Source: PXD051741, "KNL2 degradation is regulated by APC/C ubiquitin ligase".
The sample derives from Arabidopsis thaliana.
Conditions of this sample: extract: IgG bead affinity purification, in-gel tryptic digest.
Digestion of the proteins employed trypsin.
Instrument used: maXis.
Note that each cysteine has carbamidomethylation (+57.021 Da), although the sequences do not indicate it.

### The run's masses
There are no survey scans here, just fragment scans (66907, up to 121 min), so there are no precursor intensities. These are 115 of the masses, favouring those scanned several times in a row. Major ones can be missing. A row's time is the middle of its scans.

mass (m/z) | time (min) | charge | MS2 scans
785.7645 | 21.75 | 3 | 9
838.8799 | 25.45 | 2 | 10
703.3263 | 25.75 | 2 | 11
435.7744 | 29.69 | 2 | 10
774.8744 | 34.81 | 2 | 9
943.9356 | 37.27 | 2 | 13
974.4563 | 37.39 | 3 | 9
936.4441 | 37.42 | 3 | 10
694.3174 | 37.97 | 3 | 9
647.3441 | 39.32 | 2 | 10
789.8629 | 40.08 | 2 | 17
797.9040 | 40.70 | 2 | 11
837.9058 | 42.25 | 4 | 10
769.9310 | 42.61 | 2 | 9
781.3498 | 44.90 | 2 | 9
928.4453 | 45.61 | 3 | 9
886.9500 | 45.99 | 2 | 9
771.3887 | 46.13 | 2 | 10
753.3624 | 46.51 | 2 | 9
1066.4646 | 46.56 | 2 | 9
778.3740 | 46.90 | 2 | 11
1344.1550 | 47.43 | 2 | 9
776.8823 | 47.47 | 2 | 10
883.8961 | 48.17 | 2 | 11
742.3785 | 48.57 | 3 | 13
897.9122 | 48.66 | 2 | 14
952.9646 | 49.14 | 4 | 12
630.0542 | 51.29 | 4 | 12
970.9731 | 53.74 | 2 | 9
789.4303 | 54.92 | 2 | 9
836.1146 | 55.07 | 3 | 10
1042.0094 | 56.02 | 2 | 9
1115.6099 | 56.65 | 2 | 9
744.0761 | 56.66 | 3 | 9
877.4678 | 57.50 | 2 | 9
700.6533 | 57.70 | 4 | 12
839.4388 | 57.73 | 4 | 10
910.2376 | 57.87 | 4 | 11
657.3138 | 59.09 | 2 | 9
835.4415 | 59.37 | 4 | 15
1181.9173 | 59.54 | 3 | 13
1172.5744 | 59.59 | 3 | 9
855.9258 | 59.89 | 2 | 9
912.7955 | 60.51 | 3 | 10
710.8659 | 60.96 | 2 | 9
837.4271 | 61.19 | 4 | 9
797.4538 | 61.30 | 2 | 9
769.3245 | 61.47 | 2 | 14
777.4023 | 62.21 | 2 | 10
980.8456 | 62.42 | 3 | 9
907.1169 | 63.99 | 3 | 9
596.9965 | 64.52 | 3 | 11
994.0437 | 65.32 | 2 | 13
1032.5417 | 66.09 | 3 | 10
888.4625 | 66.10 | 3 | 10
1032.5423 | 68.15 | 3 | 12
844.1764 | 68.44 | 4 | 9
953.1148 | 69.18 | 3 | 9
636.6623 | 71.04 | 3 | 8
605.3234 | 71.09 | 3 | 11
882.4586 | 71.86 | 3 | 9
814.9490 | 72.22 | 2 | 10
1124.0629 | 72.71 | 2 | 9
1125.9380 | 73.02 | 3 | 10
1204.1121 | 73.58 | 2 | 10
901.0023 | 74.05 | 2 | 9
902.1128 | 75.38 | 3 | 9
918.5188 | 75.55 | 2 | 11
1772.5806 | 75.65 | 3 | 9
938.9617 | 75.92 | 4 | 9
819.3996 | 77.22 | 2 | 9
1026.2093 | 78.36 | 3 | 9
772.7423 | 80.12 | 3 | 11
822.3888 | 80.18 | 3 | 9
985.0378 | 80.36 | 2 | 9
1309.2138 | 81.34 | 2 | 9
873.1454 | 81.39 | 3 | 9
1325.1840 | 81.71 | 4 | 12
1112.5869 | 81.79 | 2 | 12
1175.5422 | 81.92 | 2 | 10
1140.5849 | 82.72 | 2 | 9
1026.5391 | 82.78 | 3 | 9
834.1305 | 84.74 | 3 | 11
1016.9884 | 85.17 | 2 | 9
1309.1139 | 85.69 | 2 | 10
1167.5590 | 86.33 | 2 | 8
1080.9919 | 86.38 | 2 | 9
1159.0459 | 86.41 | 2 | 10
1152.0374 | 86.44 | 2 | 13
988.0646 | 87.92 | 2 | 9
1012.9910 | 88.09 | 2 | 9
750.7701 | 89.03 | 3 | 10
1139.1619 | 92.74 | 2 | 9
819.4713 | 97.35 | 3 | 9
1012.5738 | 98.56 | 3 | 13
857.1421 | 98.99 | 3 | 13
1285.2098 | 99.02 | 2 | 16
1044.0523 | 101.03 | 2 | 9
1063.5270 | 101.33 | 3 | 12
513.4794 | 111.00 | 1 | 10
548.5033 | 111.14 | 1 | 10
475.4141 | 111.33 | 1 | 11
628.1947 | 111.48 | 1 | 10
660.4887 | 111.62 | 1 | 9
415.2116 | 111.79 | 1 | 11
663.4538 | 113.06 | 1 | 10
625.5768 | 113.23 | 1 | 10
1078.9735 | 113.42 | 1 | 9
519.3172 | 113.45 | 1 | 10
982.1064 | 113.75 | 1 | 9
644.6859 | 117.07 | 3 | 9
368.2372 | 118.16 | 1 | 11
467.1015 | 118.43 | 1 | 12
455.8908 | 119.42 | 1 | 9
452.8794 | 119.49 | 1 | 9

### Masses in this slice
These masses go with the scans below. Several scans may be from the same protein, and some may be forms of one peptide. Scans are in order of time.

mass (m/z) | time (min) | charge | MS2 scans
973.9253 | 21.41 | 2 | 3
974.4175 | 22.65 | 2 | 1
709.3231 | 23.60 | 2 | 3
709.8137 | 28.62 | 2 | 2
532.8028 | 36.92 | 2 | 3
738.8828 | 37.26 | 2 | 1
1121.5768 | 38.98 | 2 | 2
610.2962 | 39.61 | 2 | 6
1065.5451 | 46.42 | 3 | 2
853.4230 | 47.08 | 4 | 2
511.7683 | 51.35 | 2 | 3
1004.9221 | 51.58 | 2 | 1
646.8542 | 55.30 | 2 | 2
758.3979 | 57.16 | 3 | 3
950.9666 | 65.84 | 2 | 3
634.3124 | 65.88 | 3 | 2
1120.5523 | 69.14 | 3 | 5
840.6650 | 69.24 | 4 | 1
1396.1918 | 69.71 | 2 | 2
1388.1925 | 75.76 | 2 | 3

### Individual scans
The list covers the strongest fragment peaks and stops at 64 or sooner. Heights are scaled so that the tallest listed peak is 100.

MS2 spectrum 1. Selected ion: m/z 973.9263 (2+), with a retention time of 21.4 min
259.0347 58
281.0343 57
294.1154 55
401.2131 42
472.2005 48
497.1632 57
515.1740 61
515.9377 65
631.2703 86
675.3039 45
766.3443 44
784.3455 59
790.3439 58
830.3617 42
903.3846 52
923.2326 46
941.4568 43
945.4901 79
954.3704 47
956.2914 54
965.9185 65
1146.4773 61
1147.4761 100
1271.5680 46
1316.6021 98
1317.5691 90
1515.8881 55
Likeliest peptide: SDSGANVAVNENNQENER
Estimated confidence: 60%
Source protein: Nuclear transport factor 2 (NTF2) family protein with RNA binding (RRM-RBD-RNP motifs) domain-containing protein (At3g25150, F4J8X6), if the peptide is right
Ions assigned: 675.30 y5, 903.38 y7, 1146.48 y9, 1316.60 y11, 631.27 b7, 515.17 b6-NH3, 784.35 b9-NH3

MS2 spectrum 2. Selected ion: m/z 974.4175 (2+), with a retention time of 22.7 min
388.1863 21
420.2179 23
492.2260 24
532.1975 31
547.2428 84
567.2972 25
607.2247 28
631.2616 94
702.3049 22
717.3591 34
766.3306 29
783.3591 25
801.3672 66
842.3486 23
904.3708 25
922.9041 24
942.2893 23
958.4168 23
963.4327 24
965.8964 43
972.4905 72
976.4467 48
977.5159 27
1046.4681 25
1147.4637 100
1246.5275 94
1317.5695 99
Likeliest peptide: SDSGANVAVNEN(+0.98)NQENER
Estimated confidence: 40%
Other contenders: SDSGANVAVNENN(+0.98)QENER (confidence 30%); SDSGANVAVNENNQ(+0.98)ENER (confidence 15%); SDSGANVAVNENNQEN(+0.98)ER (confidence 5%)
The doubt is over which residue is modified.
Source protein: Nuclear transport factor 2 (NTF2) family protein with RNA binding (RRM-RBD-RNP motifs) domain-containing protein (At3g25150, F4J8X6)
Ions assigned under the best match: 547.24 y4, 904.37 y7, 1147.46 y9, 1246.53 y10, 1317.57 y11, 532.20 b6, 631.26 b7, 702.30 b8, 801.37 b9, 783.36 b9-H2O, 965.90 p-NH3++

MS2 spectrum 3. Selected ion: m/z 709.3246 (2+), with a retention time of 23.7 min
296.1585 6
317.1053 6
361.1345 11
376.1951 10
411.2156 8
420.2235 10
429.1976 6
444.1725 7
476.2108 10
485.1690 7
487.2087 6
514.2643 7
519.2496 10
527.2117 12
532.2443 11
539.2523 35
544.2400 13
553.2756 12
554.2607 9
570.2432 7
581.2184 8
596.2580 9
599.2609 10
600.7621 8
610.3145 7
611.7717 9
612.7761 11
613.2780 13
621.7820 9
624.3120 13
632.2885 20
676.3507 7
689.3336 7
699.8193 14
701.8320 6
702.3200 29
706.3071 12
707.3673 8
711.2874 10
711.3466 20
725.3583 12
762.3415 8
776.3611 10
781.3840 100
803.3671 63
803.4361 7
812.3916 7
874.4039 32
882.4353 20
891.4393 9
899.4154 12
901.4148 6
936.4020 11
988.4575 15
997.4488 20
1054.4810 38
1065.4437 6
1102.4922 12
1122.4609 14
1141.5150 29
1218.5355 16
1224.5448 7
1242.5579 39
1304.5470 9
Likeliest peptide: LSDNNATYYSNR
Estimated confidence: 90%
Source protein: Outer envelope protein 64, chloroplastic (OEP64, Q9LVH5)
Ions assigned: 376.20 y3, 539.25 y4, 702.32 y5, 803.37 y6, 874.40 y7, 988.46 y8, 1102.49 y9, 1304.55 y11, 544.24 b5, 429.20 y7-NH3++, 527.21 b5-NH3

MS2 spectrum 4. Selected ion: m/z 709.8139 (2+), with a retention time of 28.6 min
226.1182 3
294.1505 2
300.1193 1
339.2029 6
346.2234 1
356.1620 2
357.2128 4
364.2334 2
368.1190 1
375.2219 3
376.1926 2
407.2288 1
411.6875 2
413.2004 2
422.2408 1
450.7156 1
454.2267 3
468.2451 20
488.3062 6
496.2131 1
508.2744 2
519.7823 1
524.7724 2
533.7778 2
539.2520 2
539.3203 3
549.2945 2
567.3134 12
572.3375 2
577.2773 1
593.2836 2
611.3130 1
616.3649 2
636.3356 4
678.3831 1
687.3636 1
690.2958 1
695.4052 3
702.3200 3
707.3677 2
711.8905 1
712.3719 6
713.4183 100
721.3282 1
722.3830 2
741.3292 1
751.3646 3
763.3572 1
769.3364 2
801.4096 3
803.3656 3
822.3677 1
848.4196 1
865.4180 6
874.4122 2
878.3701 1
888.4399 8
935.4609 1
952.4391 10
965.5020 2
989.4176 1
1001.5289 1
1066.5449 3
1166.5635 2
Compared with scan 3, the neutral mass is about 0.98 Da heavier. Shared peaks include scan 3's y3, y4, y5, y6 and y7. Shifted by that mass: that scan's y8 to 989.42.
Likeliest peptide: LSDNN(+0.98)ATYYSNR
Estimated confidence: 65%
Other contenders: LSDN(+0.98)NATYYSNR (confidence 15%)
The doubt is over which residue is modified.
Source protein: Outer envelope protein 64, chloroplastic (OEP64, Q9LVH5), if the peptide is right
Ions assigned under the best match: 376.19 y3, 539.25 y4, 702.32 y5, 803.37 y6, 874.41 y7, 989.42 y8

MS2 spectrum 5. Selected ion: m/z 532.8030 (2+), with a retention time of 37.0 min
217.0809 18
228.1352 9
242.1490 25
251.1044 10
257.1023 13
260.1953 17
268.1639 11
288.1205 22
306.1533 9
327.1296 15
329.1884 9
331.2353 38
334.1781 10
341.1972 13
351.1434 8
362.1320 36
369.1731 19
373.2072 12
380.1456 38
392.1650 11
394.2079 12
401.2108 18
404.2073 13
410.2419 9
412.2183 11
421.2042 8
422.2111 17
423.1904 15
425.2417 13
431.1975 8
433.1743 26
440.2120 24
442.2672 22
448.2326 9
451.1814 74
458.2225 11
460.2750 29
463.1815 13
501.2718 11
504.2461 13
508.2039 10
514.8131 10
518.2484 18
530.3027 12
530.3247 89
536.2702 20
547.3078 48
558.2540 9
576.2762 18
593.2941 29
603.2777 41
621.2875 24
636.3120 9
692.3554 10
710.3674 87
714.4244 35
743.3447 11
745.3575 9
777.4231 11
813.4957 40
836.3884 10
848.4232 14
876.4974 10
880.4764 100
Likeliest peptide: AIGLYSEAIK
Estimated confidence: 99%
Source protein: Outer envelope protein 64, chloroplastic (OEP64, Q9LVH5)
Ions assigned: 260.20 y2, 331.24 y3, 460.28 y4, 547.31 y5, 710.37 y6, 880.48 y8, 242.15 b3, 442.27 y4-H2O, 692.36 y6-H2O, 288.12 internal SEA, 362.13 internal YSE-H2O, 380.15 internal YSE, 421.20 internal GLYS, 451.18 internal YSEA

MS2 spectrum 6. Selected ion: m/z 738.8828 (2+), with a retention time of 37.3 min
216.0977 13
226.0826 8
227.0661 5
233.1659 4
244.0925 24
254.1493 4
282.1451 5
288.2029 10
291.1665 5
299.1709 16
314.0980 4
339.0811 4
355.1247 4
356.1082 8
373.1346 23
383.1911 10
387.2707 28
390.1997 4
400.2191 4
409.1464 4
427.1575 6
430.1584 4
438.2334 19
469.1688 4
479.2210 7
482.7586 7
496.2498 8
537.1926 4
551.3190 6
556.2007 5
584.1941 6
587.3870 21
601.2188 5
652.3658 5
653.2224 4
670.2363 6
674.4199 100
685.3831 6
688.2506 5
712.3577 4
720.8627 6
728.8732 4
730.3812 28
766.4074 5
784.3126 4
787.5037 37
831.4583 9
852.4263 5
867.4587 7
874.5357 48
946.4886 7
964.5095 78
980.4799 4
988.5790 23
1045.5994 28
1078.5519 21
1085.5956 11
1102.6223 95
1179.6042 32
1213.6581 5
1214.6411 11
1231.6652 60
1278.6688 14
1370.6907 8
Likeliest peptide: no peptide assigned
Part of the spectrum fits: NEEGGNSISTVVLR, 2+, precursor 737.88. Ions: 244.09 b2, 288.20 y2, 373.13 b3, 387.27 y3, 430.16 b4, 587.39 y5, 601.22 b6, 674.42 y6, 688.25 b7, 787.50 y7, 874.54 y8, 988.58 y9, 1045.60 y10, 1102.62 y11, 1231.67 y12

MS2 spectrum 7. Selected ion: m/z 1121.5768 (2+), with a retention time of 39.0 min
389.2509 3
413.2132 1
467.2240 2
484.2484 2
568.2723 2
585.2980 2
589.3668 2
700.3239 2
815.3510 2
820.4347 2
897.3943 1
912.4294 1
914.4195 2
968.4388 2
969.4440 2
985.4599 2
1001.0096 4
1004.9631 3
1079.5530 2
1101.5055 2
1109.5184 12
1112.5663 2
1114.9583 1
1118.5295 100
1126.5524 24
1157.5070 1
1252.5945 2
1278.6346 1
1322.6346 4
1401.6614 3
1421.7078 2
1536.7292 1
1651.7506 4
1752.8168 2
Likeliest peptide: QIPVNNVQAPVNTYQDTAAAK
Estimated confidence: 60%
Source protein: Nuclear transport factor 2 (NTF2) family protein with RNA binding (RRM-RBD-RNP motifs) domain-containing protein (At3g25150, F4J8X6), if the peptide is right
Ions assigned: 1278.63 y12, 1001.01 y19++, 1112.57 p-H2O++

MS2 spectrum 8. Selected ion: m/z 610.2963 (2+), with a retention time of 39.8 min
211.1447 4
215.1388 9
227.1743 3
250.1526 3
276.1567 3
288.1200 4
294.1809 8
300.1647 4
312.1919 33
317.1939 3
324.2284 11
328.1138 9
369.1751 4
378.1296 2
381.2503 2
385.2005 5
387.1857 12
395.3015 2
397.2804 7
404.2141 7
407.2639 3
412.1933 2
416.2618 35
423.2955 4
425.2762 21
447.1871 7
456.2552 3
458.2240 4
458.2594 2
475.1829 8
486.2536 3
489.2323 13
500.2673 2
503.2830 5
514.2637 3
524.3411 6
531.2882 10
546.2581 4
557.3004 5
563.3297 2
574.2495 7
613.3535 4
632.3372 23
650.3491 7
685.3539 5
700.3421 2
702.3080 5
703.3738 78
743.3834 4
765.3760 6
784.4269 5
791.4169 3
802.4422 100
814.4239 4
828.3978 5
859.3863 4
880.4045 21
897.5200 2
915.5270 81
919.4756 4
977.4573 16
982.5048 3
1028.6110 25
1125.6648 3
Likeliest peptide: EIPDDFVQEK
Estimated confidence: 99%
Source protein: Nuclear transport factor 2 (NTF2) family protein with RNA binding (RRM-RBD-RNP motifs) domain-containing protein (At3g25150, F4J8X6)
Ions assigned: 276.16 y2, 404.21 y3, 503.28 y4, 650.35 y5, 765.38 y6, 880.40 y7, 977.46 y8, 489.23 y8++, 387.19 y3-NH3, 486.25 y4-NH3, 632.34 y5-H2O, 215.14 a2, 312.19 a3, 328.11 internal PDD, 378.13 internal DDF, 475.18 internal PDDF, 574.25 internal PDDFV, 702.31 internal PDDFVQ

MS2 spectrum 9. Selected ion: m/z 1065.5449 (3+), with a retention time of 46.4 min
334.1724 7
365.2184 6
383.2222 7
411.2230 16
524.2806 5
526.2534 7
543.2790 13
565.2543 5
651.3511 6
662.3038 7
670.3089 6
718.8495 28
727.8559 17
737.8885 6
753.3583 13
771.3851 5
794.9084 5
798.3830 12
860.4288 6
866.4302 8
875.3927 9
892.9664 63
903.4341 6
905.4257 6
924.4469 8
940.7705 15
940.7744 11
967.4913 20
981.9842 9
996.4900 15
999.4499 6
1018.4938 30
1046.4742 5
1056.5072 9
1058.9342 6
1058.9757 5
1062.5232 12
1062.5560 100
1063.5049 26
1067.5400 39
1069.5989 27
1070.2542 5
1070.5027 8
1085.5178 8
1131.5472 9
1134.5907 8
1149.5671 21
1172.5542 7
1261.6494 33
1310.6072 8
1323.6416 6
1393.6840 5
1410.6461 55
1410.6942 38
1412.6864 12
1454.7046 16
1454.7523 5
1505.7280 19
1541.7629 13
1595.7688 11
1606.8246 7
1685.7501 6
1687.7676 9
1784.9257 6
Likeliest peptide: FIDEGTVVHGNQIPVNNVQAPVNTYQAAAK
Estimated confidence: 60%
Source protein: a variant or close relative of Nuclear transport factor 2 (NTF2) family protein with RNA binding (RRM-RBD-RNP motifs) domain-containing protein (At3g25150, F4J8X6), if the peptide is right
Ions assigned: 651.35 y6, 866.43 y8, 1062.56 y10, 1261.65 y12, 737.89 y14++, 794.91 y15++, 1784.93 y17, 892.97 y17++, 1410.69 b13, 1606.82 b15, 967.49 b18++, 1393.68 b13-NH3, 524.28 internal PVNNV

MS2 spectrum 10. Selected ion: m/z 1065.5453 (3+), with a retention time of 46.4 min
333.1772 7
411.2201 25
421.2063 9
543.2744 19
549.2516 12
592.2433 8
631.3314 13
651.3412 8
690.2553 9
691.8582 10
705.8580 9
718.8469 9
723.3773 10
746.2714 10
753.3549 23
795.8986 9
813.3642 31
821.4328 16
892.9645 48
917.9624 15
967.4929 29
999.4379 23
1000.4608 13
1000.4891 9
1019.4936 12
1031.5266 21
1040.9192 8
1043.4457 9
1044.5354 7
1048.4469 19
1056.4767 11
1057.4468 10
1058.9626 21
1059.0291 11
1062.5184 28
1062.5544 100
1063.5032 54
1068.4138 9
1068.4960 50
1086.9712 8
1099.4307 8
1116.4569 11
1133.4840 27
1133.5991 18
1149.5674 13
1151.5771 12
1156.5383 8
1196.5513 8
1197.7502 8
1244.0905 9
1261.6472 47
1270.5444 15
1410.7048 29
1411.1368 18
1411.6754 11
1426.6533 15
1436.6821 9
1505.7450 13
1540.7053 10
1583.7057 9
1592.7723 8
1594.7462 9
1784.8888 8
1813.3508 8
Likeliest peptide: FIDEGTVVHGNQIPVNNVQAPVNTYQAAAK
Estimated confidence: 60%
Source protein: a variant or close relative of Nuclear transport factor 2 (NTF2) family protein with RNA binding (RRM-RBD-RNP motifs) domain-containing protein (At3g25150, F4J8X6), if the peptide is right
Ions assigned: 651.34 y6, 1062.55 y10, 1133.60 y11, 1261.65 y12, 631.33 y12++, 892.96 y17++, 1410.70 b13, 705.86 b13++, 917.96 b17++, 967.49 b18++, 1031.53 b19++, 1044.54 y10-H2O
Another precursor seems to contribute: QYANDNGVDGVWTYDDATK, 2+, precursor 1066.46. Ions: 549.25 y5, 813.36 y7, 999.44 y8, 1133.48 b11, 1426.65 y13

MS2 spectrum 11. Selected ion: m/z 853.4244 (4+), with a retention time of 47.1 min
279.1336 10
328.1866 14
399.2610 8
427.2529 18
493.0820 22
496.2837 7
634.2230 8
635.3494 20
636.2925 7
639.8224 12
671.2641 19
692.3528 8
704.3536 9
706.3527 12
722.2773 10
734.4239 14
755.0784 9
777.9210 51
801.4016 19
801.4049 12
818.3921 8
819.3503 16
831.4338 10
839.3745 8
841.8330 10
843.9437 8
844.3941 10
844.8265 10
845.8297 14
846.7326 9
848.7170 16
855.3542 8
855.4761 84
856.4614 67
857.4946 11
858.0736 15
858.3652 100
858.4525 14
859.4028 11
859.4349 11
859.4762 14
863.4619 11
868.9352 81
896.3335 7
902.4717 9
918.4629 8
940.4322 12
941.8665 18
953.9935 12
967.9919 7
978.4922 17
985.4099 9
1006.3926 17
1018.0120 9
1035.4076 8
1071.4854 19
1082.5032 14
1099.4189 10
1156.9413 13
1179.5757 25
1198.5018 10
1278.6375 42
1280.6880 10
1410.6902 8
Likeliest peptide: FIDEGTVVHGNQIPVNNVQAPVNTYQDTAAAK
Estimated confidence: 60%
Source protein: Nuclear transport factor 2 (NTF2) family protein with RNA binding (RRM-RBD-RNP motifs) domain-containing protein (At3g25150, F4J8X6), if the peptide is right
Ions assigned: 704.35 y7, 1082.50 y10, 1278.64 y12, 639.82 y12++, 1410.69 b13

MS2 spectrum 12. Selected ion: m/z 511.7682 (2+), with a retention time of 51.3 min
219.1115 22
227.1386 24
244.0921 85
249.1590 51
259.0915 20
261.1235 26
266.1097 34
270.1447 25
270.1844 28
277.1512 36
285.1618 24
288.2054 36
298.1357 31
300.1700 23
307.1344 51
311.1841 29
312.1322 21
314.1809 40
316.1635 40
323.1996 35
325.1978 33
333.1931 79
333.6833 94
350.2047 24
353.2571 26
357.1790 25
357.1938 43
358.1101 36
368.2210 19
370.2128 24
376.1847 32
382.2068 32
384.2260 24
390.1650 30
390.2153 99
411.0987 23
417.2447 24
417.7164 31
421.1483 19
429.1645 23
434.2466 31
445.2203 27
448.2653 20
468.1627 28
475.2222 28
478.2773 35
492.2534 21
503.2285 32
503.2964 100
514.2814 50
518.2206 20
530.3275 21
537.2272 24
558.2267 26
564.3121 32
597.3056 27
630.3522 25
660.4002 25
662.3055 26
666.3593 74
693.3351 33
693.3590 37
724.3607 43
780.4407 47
Likeliest peptide: DGALYLGWK
Estimated confidence: 98%
Source protein: Scarecrow-like protein 5 (SCL5, Q8H125)
Ions assigned: 333.19 y2, 390.22 y3, 503.30 y4, 666.36 y5, 333.68 y5++, 244.09 b3, 357.18 b4, 316.16 y2-NH3, 357.19 internal LGW

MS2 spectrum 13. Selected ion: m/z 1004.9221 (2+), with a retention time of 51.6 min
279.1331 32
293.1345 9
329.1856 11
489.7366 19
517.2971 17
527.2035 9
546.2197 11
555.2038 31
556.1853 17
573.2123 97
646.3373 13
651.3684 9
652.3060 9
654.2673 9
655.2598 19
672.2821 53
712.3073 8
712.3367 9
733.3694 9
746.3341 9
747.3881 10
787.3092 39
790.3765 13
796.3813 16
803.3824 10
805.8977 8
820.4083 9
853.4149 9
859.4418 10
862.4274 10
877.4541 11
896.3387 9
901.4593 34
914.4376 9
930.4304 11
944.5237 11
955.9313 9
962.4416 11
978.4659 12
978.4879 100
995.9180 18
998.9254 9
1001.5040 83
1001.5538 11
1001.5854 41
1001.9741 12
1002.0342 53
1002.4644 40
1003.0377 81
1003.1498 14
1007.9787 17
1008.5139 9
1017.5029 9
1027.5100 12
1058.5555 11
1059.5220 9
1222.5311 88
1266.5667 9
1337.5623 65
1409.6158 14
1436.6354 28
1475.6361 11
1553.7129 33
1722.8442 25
Likeliest peptide: no confident match

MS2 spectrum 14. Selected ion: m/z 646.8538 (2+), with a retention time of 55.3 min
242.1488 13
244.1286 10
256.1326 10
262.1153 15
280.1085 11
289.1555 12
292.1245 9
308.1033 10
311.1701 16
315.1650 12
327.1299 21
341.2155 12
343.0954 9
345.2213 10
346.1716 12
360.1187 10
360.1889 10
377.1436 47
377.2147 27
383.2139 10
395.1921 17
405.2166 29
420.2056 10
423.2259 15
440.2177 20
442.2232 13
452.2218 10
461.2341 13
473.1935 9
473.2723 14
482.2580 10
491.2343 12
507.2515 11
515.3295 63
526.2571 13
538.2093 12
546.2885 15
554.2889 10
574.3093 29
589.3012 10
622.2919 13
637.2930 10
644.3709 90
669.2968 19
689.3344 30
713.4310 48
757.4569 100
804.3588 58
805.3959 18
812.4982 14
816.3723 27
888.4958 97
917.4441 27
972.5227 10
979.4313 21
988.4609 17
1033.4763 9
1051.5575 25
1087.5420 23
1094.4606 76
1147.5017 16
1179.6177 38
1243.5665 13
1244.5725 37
Likeliest peptide: LGAYMLEGLVAR
Estimated confidence: 99%
Source protein: Scarecrow-like protein 5 (SCL5, Q8H125) (or a close relative)
Ions assigned: 345.22 y3, 515.33 y5, 644.37 y6, 757.46 y7, 888.50 y8, 1051.56 y9, 1179.62 y11, 242.15 b3, 405.22 b4, 377.21 a4, 341.22 internal GLVA

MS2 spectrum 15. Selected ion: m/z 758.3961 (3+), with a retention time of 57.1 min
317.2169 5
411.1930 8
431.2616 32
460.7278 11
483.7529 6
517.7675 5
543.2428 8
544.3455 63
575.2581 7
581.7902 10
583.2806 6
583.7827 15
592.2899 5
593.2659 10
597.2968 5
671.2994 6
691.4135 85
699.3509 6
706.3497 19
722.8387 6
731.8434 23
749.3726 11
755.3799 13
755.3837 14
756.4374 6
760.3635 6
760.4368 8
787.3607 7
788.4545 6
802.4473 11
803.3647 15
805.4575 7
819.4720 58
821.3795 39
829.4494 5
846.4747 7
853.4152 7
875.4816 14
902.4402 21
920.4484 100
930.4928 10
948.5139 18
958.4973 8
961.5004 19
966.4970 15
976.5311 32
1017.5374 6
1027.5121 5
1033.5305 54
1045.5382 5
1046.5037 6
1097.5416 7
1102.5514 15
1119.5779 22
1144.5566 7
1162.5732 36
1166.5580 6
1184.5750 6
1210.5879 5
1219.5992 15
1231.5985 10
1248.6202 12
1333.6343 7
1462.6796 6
Likeliest peptide: LGRPEENGLMSITSTLQAIDK
Estimated confidence: 90%
Source protein: Nuclear transport factor 2 (NTF2) family protein with RNA binding (RRM-RBD-RNP motifs) domain-containing protein (At3g25150, F4J8X6)
Ions assigned: 788.45 y7, 875.48 y8, 976.53 y9, 853.42 b8, 966.50 b9, 483.75 b9++, 1097.54 b10, 1184.58 b11, 1166.56 b11-H2O, 583.78 b11-H2O++

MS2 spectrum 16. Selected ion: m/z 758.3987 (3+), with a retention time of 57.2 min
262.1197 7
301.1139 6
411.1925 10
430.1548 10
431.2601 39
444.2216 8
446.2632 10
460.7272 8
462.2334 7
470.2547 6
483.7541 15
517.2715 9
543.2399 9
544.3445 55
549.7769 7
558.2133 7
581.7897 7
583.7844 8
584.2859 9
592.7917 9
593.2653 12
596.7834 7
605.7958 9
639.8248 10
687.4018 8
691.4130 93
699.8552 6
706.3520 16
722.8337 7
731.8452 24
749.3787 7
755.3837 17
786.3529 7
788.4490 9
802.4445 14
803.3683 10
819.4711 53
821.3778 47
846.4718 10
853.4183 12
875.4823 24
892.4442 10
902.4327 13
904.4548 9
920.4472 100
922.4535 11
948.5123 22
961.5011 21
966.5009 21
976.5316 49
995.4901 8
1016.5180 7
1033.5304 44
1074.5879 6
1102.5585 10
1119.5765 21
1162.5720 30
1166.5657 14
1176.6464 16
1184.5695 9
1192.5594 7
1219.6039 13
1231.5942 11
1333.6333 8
Same precursor as scan 15 and at about the same time. Recurring here: scan 15's b8, b9, b9++, b11, y7, y8 and y9.
Likeliest peptide: LGRPEENGLMSITSTLQAIDK
Estimated confidence: 90%
Source protein: Nuclear transport factor 2 (NTF2) family protein with RNA binding (RRM-RBD-RNP motifs) domain-containing protein (At3g25150, F4J8X6)
Ions assigned: 446.26 y4, 687.40 y6, 788.45 y7, 875.48 y8, 976.53 y9, 1176.65 y11, 853.42 b8, 966.50 b9, 483.75 b9++, 1184.57 b11, 592.79 b11++, 699.86 b13++, 1166.57 b11-H2O, 583.78 b11-H2O++, 584.29 b11-H2O++ isotope

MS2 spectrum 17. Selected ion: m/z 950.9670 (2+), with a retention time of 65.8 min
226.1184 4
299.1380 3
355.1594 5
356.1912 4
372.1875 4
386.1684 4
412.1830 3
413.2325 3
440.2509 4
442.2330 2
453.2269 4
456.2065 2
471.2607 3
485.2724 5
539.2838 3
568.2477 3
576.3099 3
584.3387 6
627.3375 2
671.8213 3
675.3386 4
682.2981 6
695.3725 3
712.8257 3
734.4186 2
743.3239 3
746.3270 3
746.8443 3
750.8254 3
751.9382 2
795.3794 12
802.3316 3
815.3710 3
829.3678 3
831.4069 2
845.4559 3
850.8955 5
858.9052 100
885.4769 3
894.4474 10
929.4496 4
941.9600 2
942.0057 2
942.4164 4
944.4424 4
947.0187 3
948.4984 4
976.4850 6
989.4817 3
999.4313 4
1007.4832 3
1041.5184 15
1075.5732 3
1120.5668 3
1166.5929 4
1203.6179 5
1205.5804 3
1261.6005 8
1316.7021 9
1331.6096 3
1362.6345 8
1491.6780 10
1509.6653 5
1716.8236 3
Likeliest peptide: LAPQETGYFVLNDMFR
Estimated confidence: 99%
Source protein: Nuclear transport factor 2 (NTF2) family protein with RNA binding (RRM-RBD-RNP motifs) domain-containing protein (At3g25150, F4J8X6)
Ions assigned: 453.23 y3, 568.25 y4, 682.30 y5, 795.38 y6, 894.45 y7, 1041.52 y8, 1261.60 y10, 1362.63 y11, 1491.68 y12, 858.91 y14++, 539.28 b5, 1007.48 b9, 989.48 b9-H2O, 941.96 p-H2O++, 226.12 internal PQ, 355.16 internal PQE, 456.21 internal PQET

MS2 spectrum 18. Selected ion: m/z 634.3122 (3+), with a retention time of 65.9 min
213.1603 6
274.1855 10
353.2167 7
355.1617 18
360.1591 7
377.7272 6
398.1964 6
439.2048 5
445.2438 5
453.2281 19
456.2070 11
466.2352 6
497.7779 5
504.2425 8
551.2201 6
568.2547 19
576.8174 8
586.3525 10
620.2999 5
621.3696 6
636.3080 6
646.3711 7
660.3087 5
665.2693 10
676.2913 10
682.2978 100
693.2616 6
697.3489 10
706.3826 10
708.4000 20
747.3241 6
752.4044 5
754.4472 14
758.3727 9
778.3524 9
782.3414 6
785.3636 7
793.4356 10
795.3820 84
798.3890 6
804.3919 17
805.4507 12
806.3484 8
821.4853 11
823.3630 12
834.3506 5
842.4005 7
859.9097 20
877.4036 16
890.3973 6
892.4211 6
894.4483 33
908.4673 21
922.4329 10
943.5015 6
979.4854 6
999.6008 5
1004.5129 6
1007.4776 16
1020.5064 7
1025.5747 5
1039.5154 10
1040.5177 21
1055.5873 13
Same neutral mass as scan 17, at another charge and at about the same time. The peaks in common include that scan's b9, y3, y4, y5, y6 and y7.
Likeliest peptide: LAPQETGYFVLNDMFR
Estimated confidence: 90%
Source protein: Nuclear transport factor 2 (NTF2) family protein with RNA binding (RRM-RBD-RNP motifs) domain-containing protein (At3g25150, F4J8X6)
Ions assigned: 453.23 y3, 568.25 y4, 682.30 y5, 795.38 y6, 398.20 y6++, 894.45 y7, 697.35 b7, 1007.48 b9, 665.27 y5-NH3, 778.35 y6-NH3, 842.40 b8-H2O, 979.49 a9, 213.16 internal VL, 355.16 internal PQE, 456.21 internal PQET, 676.29 internal PQETGY

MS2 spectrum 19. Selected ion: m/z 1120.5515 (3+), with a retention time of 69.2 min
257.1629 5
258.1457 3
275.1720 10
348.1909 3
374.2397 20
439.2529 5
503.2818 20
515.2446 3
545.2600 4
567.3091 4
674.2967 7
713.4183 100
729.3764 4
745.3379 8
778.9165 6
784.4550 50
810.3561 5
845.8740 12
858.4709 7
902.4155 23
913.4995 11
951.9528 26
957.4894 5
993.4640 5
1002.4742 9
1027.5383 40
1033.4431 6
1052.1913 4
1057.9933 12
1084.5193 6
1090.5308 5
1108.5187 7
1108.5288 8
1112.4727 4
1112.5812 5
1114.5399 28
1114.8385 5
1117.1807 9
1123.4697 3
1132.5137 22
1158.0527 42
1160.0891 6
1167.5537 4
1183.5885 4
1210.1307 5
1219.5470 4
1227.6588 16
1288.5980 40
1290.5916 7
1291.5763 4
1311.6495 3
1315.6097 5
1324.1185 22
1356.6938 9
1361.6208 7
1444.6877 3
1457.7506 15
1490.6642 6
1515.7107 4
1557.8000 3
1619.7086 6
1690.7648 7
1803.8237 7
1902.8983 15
Likeliest peptide: VFTPSEDEQVSAAEEALVTETVNEAPIEVQK
Estimated confidence: 99%
Source protein: Nuclear transport factor 2 (NTF2) family protein with RNA binding (RRM-RBD-RNP motifs) domain-containing protein (At3g25150, F4J8X6)
Ions assigned: 275.17 y2, 374.24 y3, 503.28 y4, 713.42 y6, 784.46 y7, 913.50 y8, 1027.54 y9, 1227.66 y11, 1356.69 y12, 1457.75 y13, 729.38 y13++, 778.92 y14++, 348.19 b3, 1033.44 b9, 1132.51 b10, 1219.55 b11, 1290.59 b12, 1361.62 b13, 1490.66 b14, 1619.71 b15, 1803.82 b17, 1902.90 b18, 257.16 y2-H2O, 258.15 y2-NH3, 1114.54 p-H2O+++, 439.25 internal PIEV, 567.31 internal PIEVQ

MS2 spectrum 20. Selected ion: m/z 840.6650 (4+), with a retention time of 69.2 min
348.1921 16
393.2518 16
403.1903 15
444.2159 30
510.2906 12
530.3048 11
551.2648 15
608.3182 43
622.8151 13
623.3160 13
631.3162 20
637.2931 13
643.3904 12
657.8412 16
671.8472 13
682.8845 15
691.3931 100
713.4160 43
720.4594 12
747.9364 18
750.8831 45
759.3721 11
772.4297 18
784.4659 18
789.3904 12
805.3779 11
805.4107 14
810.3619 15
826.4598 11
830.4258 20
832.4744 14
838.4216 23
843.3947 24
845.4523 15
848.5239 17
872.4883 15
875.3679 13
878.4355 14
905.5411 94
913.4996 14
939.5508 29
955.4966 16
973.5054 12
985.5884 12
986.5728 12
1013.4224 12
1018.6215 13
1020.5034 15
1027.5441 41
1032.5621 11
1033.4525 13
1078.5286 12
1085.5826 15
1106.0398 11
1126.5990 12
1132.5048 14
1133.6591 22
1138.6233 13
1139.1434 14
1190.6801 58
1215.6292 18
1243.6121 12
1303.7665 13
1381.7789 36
The same neutral mass as scan 19, in a different charge state and at about the same time. The peaks in common include scan 19's b3, b9, b10, y6, y7, y8 and y9.
Likeliest peptide: VFTPSEDEQVSAAEEALVTETVNEAPIEVQK
Estimated confidence: 90%
Source protein: Nuclear transport factor 2 (NTF2) family protein with RNA binding (RRM-RBD-RNP motifs) domain-containing protein (At3g25150, F4J8X6)
Ions assigned: 713.42 y6, 784.47 y7, 913.50 y8, 1027.54 y9, 1126.60 y10, 348.19 b3, 1033.45 b9, 1132.50 b10, 826.46 y15-H2O++, 1106.04 y21-NH3++
Another precursor seems to contribute: IEVIKDQIM(+15.99)ELGDIGQTIIFVK, 3+, precursor 840.13. Ions: 393.25 y3, 848.52 y7, 905.54 y8, 939.55 b8, 1133.66 y10, 1190.68 y11, 1215.63 b10, 1303.77 y12

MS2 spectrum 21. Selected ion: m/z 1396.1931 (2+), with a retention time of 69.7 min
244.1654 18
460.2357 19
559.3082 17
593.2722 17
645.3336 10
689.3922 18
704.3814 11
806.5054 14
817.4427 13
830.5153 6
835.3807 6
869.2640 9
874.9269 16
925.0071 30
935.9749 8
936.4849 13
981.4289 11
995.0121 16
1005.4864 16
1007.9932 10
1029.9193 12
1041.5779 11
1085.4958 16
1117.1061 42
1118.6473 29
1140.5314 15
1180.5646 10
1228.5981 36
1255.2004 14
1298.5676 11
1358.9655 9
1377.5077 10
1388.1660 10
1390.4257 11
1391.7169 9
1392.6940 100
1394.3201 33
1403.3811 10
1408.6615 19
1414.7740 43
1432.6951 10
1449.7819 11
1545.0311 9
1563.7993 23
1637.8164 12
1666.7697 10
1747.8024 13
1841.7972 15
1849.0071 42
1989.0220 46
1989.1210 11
Likeliest peptide: FLLDTVQTM(+15.99)YPSLQEYSSIVTDPK
Estimated confidence: 90%
Source protein: Outer envelope protein 64, chloroplastic (OEP64, Q9LVH5)
Ions assigned: 244.17 y2, 460.24 y4, 559.31 y5, 1563.80 y14, 689.39 b6, 817.44 b7, 1228.60 b10

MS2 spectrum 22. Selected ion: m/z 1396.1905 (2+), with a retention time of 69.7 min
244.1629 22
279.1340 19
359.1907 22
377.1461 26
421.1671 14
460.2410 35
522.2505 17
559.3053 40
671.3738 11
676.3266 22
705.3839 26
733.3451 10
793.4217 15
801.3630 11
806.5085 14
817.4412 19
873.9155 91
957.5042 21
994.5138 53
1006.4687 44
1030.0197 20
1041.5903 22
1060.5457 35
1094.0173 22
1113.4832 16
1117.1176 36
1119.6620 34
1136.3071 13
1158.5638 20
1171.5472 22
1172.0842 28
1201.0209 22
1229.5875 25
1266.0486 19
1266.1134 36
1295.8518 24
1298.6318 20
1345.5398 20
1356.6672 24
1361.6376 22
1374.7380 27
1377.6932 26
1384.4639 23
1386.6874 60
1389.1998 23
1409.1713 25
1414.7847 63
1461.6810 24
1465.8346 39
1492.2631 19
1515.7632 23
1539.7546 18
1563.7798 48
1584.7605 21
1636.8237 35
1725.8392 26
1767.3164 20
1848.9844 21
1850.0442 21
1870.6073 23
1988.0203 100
Same precursor as scan 21 and at about the same time. The peaks in common include scan 21's b7, y2, y4, y5 and y14.
Likeliest peptide: FLLDTVQTM(+15.99)YPSLQEYSSIVTDPK
Estimated confidence: 90%
Source protein: Outer envelope protein 64, chloroplastic (OEP64, Q9LVH5)
Ions assigned: 244.16 y2, 359.19 y3, 460.24 y4, 559.31 y5, 1563.78 y14, 1266.11 y22++, 817.44 b7, 671.37 b6-H2O

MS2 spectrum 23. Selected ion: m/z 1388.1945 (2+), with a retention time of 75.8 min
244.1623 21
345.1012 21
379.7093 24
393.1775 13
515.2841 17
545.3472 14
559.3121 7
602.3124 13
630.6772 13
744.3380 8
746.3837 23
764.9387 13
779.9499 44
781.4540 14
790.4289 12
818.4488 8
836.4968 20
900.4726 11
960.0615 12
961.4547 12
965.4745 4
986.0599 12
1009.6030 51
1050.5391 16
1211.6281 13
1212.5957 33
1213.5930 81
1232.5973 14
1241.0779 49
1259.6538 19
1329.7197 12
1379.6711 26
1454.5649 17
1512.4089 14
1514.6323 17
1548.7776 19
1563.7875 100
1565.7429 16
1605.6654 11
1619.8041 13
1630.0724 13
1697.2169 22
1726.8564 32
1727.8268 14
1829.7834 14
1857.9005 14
Relative to scan 22, the neutral mass is about 15.99 Da lighter. Recurring here: scan 22's y2, y5 and y14.
Likeliest peptide: FLLDTVQTMYPSLQEYSSIVTDPK
Estimated confidence: 60%
Source protein: Outer envelope protein 64, chloroplastic (OEP64, Q9LVH5), if the peptide is right
Ions assigned: 244.16 y2, 559.31 y5, 1563.79 y14, 1726.86 y15, 1857.90 y16, 1212.60 b10, 900.47 b8-H2O, 1619.80 b14-H2O, 1379.67 p-NH3++

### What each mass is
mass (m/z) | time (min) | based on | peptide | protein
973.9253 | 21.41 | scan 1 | SDSGANVAVNENNQENER (uncertain) | Nuclear transport factor 2 (NTF2) family protein with RNA binding (RRM-RBD-RNP motifs) domain-containing protein (F4J8X6), if the peptide is right
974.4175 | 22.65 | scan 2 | SDSGANVAVNEN(+0.98)NQENER (site uncertain) | Nuclear transport factor 2 (NTF2) family protein with RNA binding (RRM-RBD-RNP motifs) domain-containing protein (F4J8X6)
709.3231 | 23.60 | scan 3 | LSDNNATYYSNR | OEP64
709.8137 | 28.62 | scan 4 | LSDNN(+0.98)ATYYSNR (uncertain) | OEP64, if the peptide is right
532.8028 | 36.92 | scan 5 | AIGLYSEAIK | OEP64
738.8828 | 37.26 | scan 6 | no label | -
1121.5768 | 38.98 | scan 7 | QIPVNNVQAPVNTYQDTAAAK (uncertain) | Nuclear transport factor 2 (NTF2) family protein with RNA binding (RRM-RBD-RNP motifs) domain-containing protein (F4J8X6), if the peptide is right
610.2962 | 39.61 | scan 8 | EIPDDFVQEK | Nuclear transport factor 2 (NTF2) family protein with RNA binding (RRM-RBD-RNP motifs) domain-containing protein (F4J8X6)
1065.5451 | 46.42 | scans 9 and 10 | FIDEGTVVHGNQIPVNNVQAPVNTYQAAAK (uncertain) | a variant or close relative of Nuclear transport factor 2 (NTF2) family protein with RNA binding (RRM-RBD-RNP motifs) domain-containing protein (F4J8X6), if the peptide is right
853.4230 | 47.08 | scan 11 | FIDEGTVVHGNQIPVNNVQAPVNTYQDTAAAK (uncertain) | Nuclear transport factor 2 (NTF2) family protein with RNA binding (RRM-RBD-RNP motifs) domain-containing protein (F4J8X6), if the peptide is right
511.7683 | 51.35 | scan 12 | DGALYLGWK | SCL5
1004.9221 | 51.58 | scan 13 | no label | -
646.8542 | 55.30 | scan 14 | LGAYMLEGLVAR | SCL5 (or a close relative)
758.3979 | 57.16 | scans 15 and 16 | LGRPEENGLMSITSTLQAIDK | Nuclear transport factor 2 (NTF2) family protein with RNA binding (RRM-RBD-RNP motifs) domain-containing protein (F4J8X6)
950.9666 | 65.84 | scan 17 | LAPQETGYFVLNDMFR | Nuclear transport factor 2 (NTF2) family protein with RNA binding (RRM-RBD-RNP motifs) domain-containing protein (F4J8X6)
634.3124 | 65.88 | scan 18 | LAPQETGYFVLNDMFR | Nuclear transport factor 2 (NTF2) family protein with RNA binding (RRM-RBD-RNP motifs) domain-containing protein (F4J8X6)
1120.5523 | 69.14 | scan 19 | VFTPSEDEQVSAAEEALVTETVNEAPIEVQK | Nuclear transport factor 2 (NTF2) family protein with RNA binding (RRM-RBD-RNP motifs) domain-containing protein (F4J8X6)
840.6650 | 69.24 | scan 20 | VFTPSEDEQVSAAEEALVTETVNEAPIEVQK | Nuclear transport factor 2 (NTF2) family protein with RNA binding (RRM-RBD-RNP motifs) domain-containing protein (F4J8X6)
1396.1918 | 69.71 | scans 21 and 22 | FLLDTVQTM(+15.99)YPSLQEYSSIVTDPK | OEP64
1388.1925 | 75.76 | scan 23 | FLLDTVQTMYPSLQEYSSIVTDPK (uncertain) | OEP64, if the peptide is right

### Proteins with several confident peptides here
- Scans 2, 8, 15, 16, 17, 18, 19 and 20: 5 peptides of Nuclear transport factor 2 (NTF2) family protein with RNA binding (RRM-RBD-RNP motifs) domain-containing protein (At3g25150, F4J8X6). These scans cover residues 147-167, 218-233, 266-275, 299-329 and 390-407 of its 587 residues. Scans 1, 7, 9, 10 and 11 may belong here too.
- Scans 3, 5, 21 and 22: 3 peptides of Outer envelope protein 64, chloroplastic (OEP64, Q9LVH5). These scans cover residues 439-462 and 493-514 of its 589 residues. Scans 4 and 23 may belong here too.
- Scans 12 and 14: 2 peptides of Scarecrow-like protein 5 (SCL5, Q8H125). These scans cover residues 267-278 and 578-586 of its 597 residues. 1 of the peptides could also come from a close relative.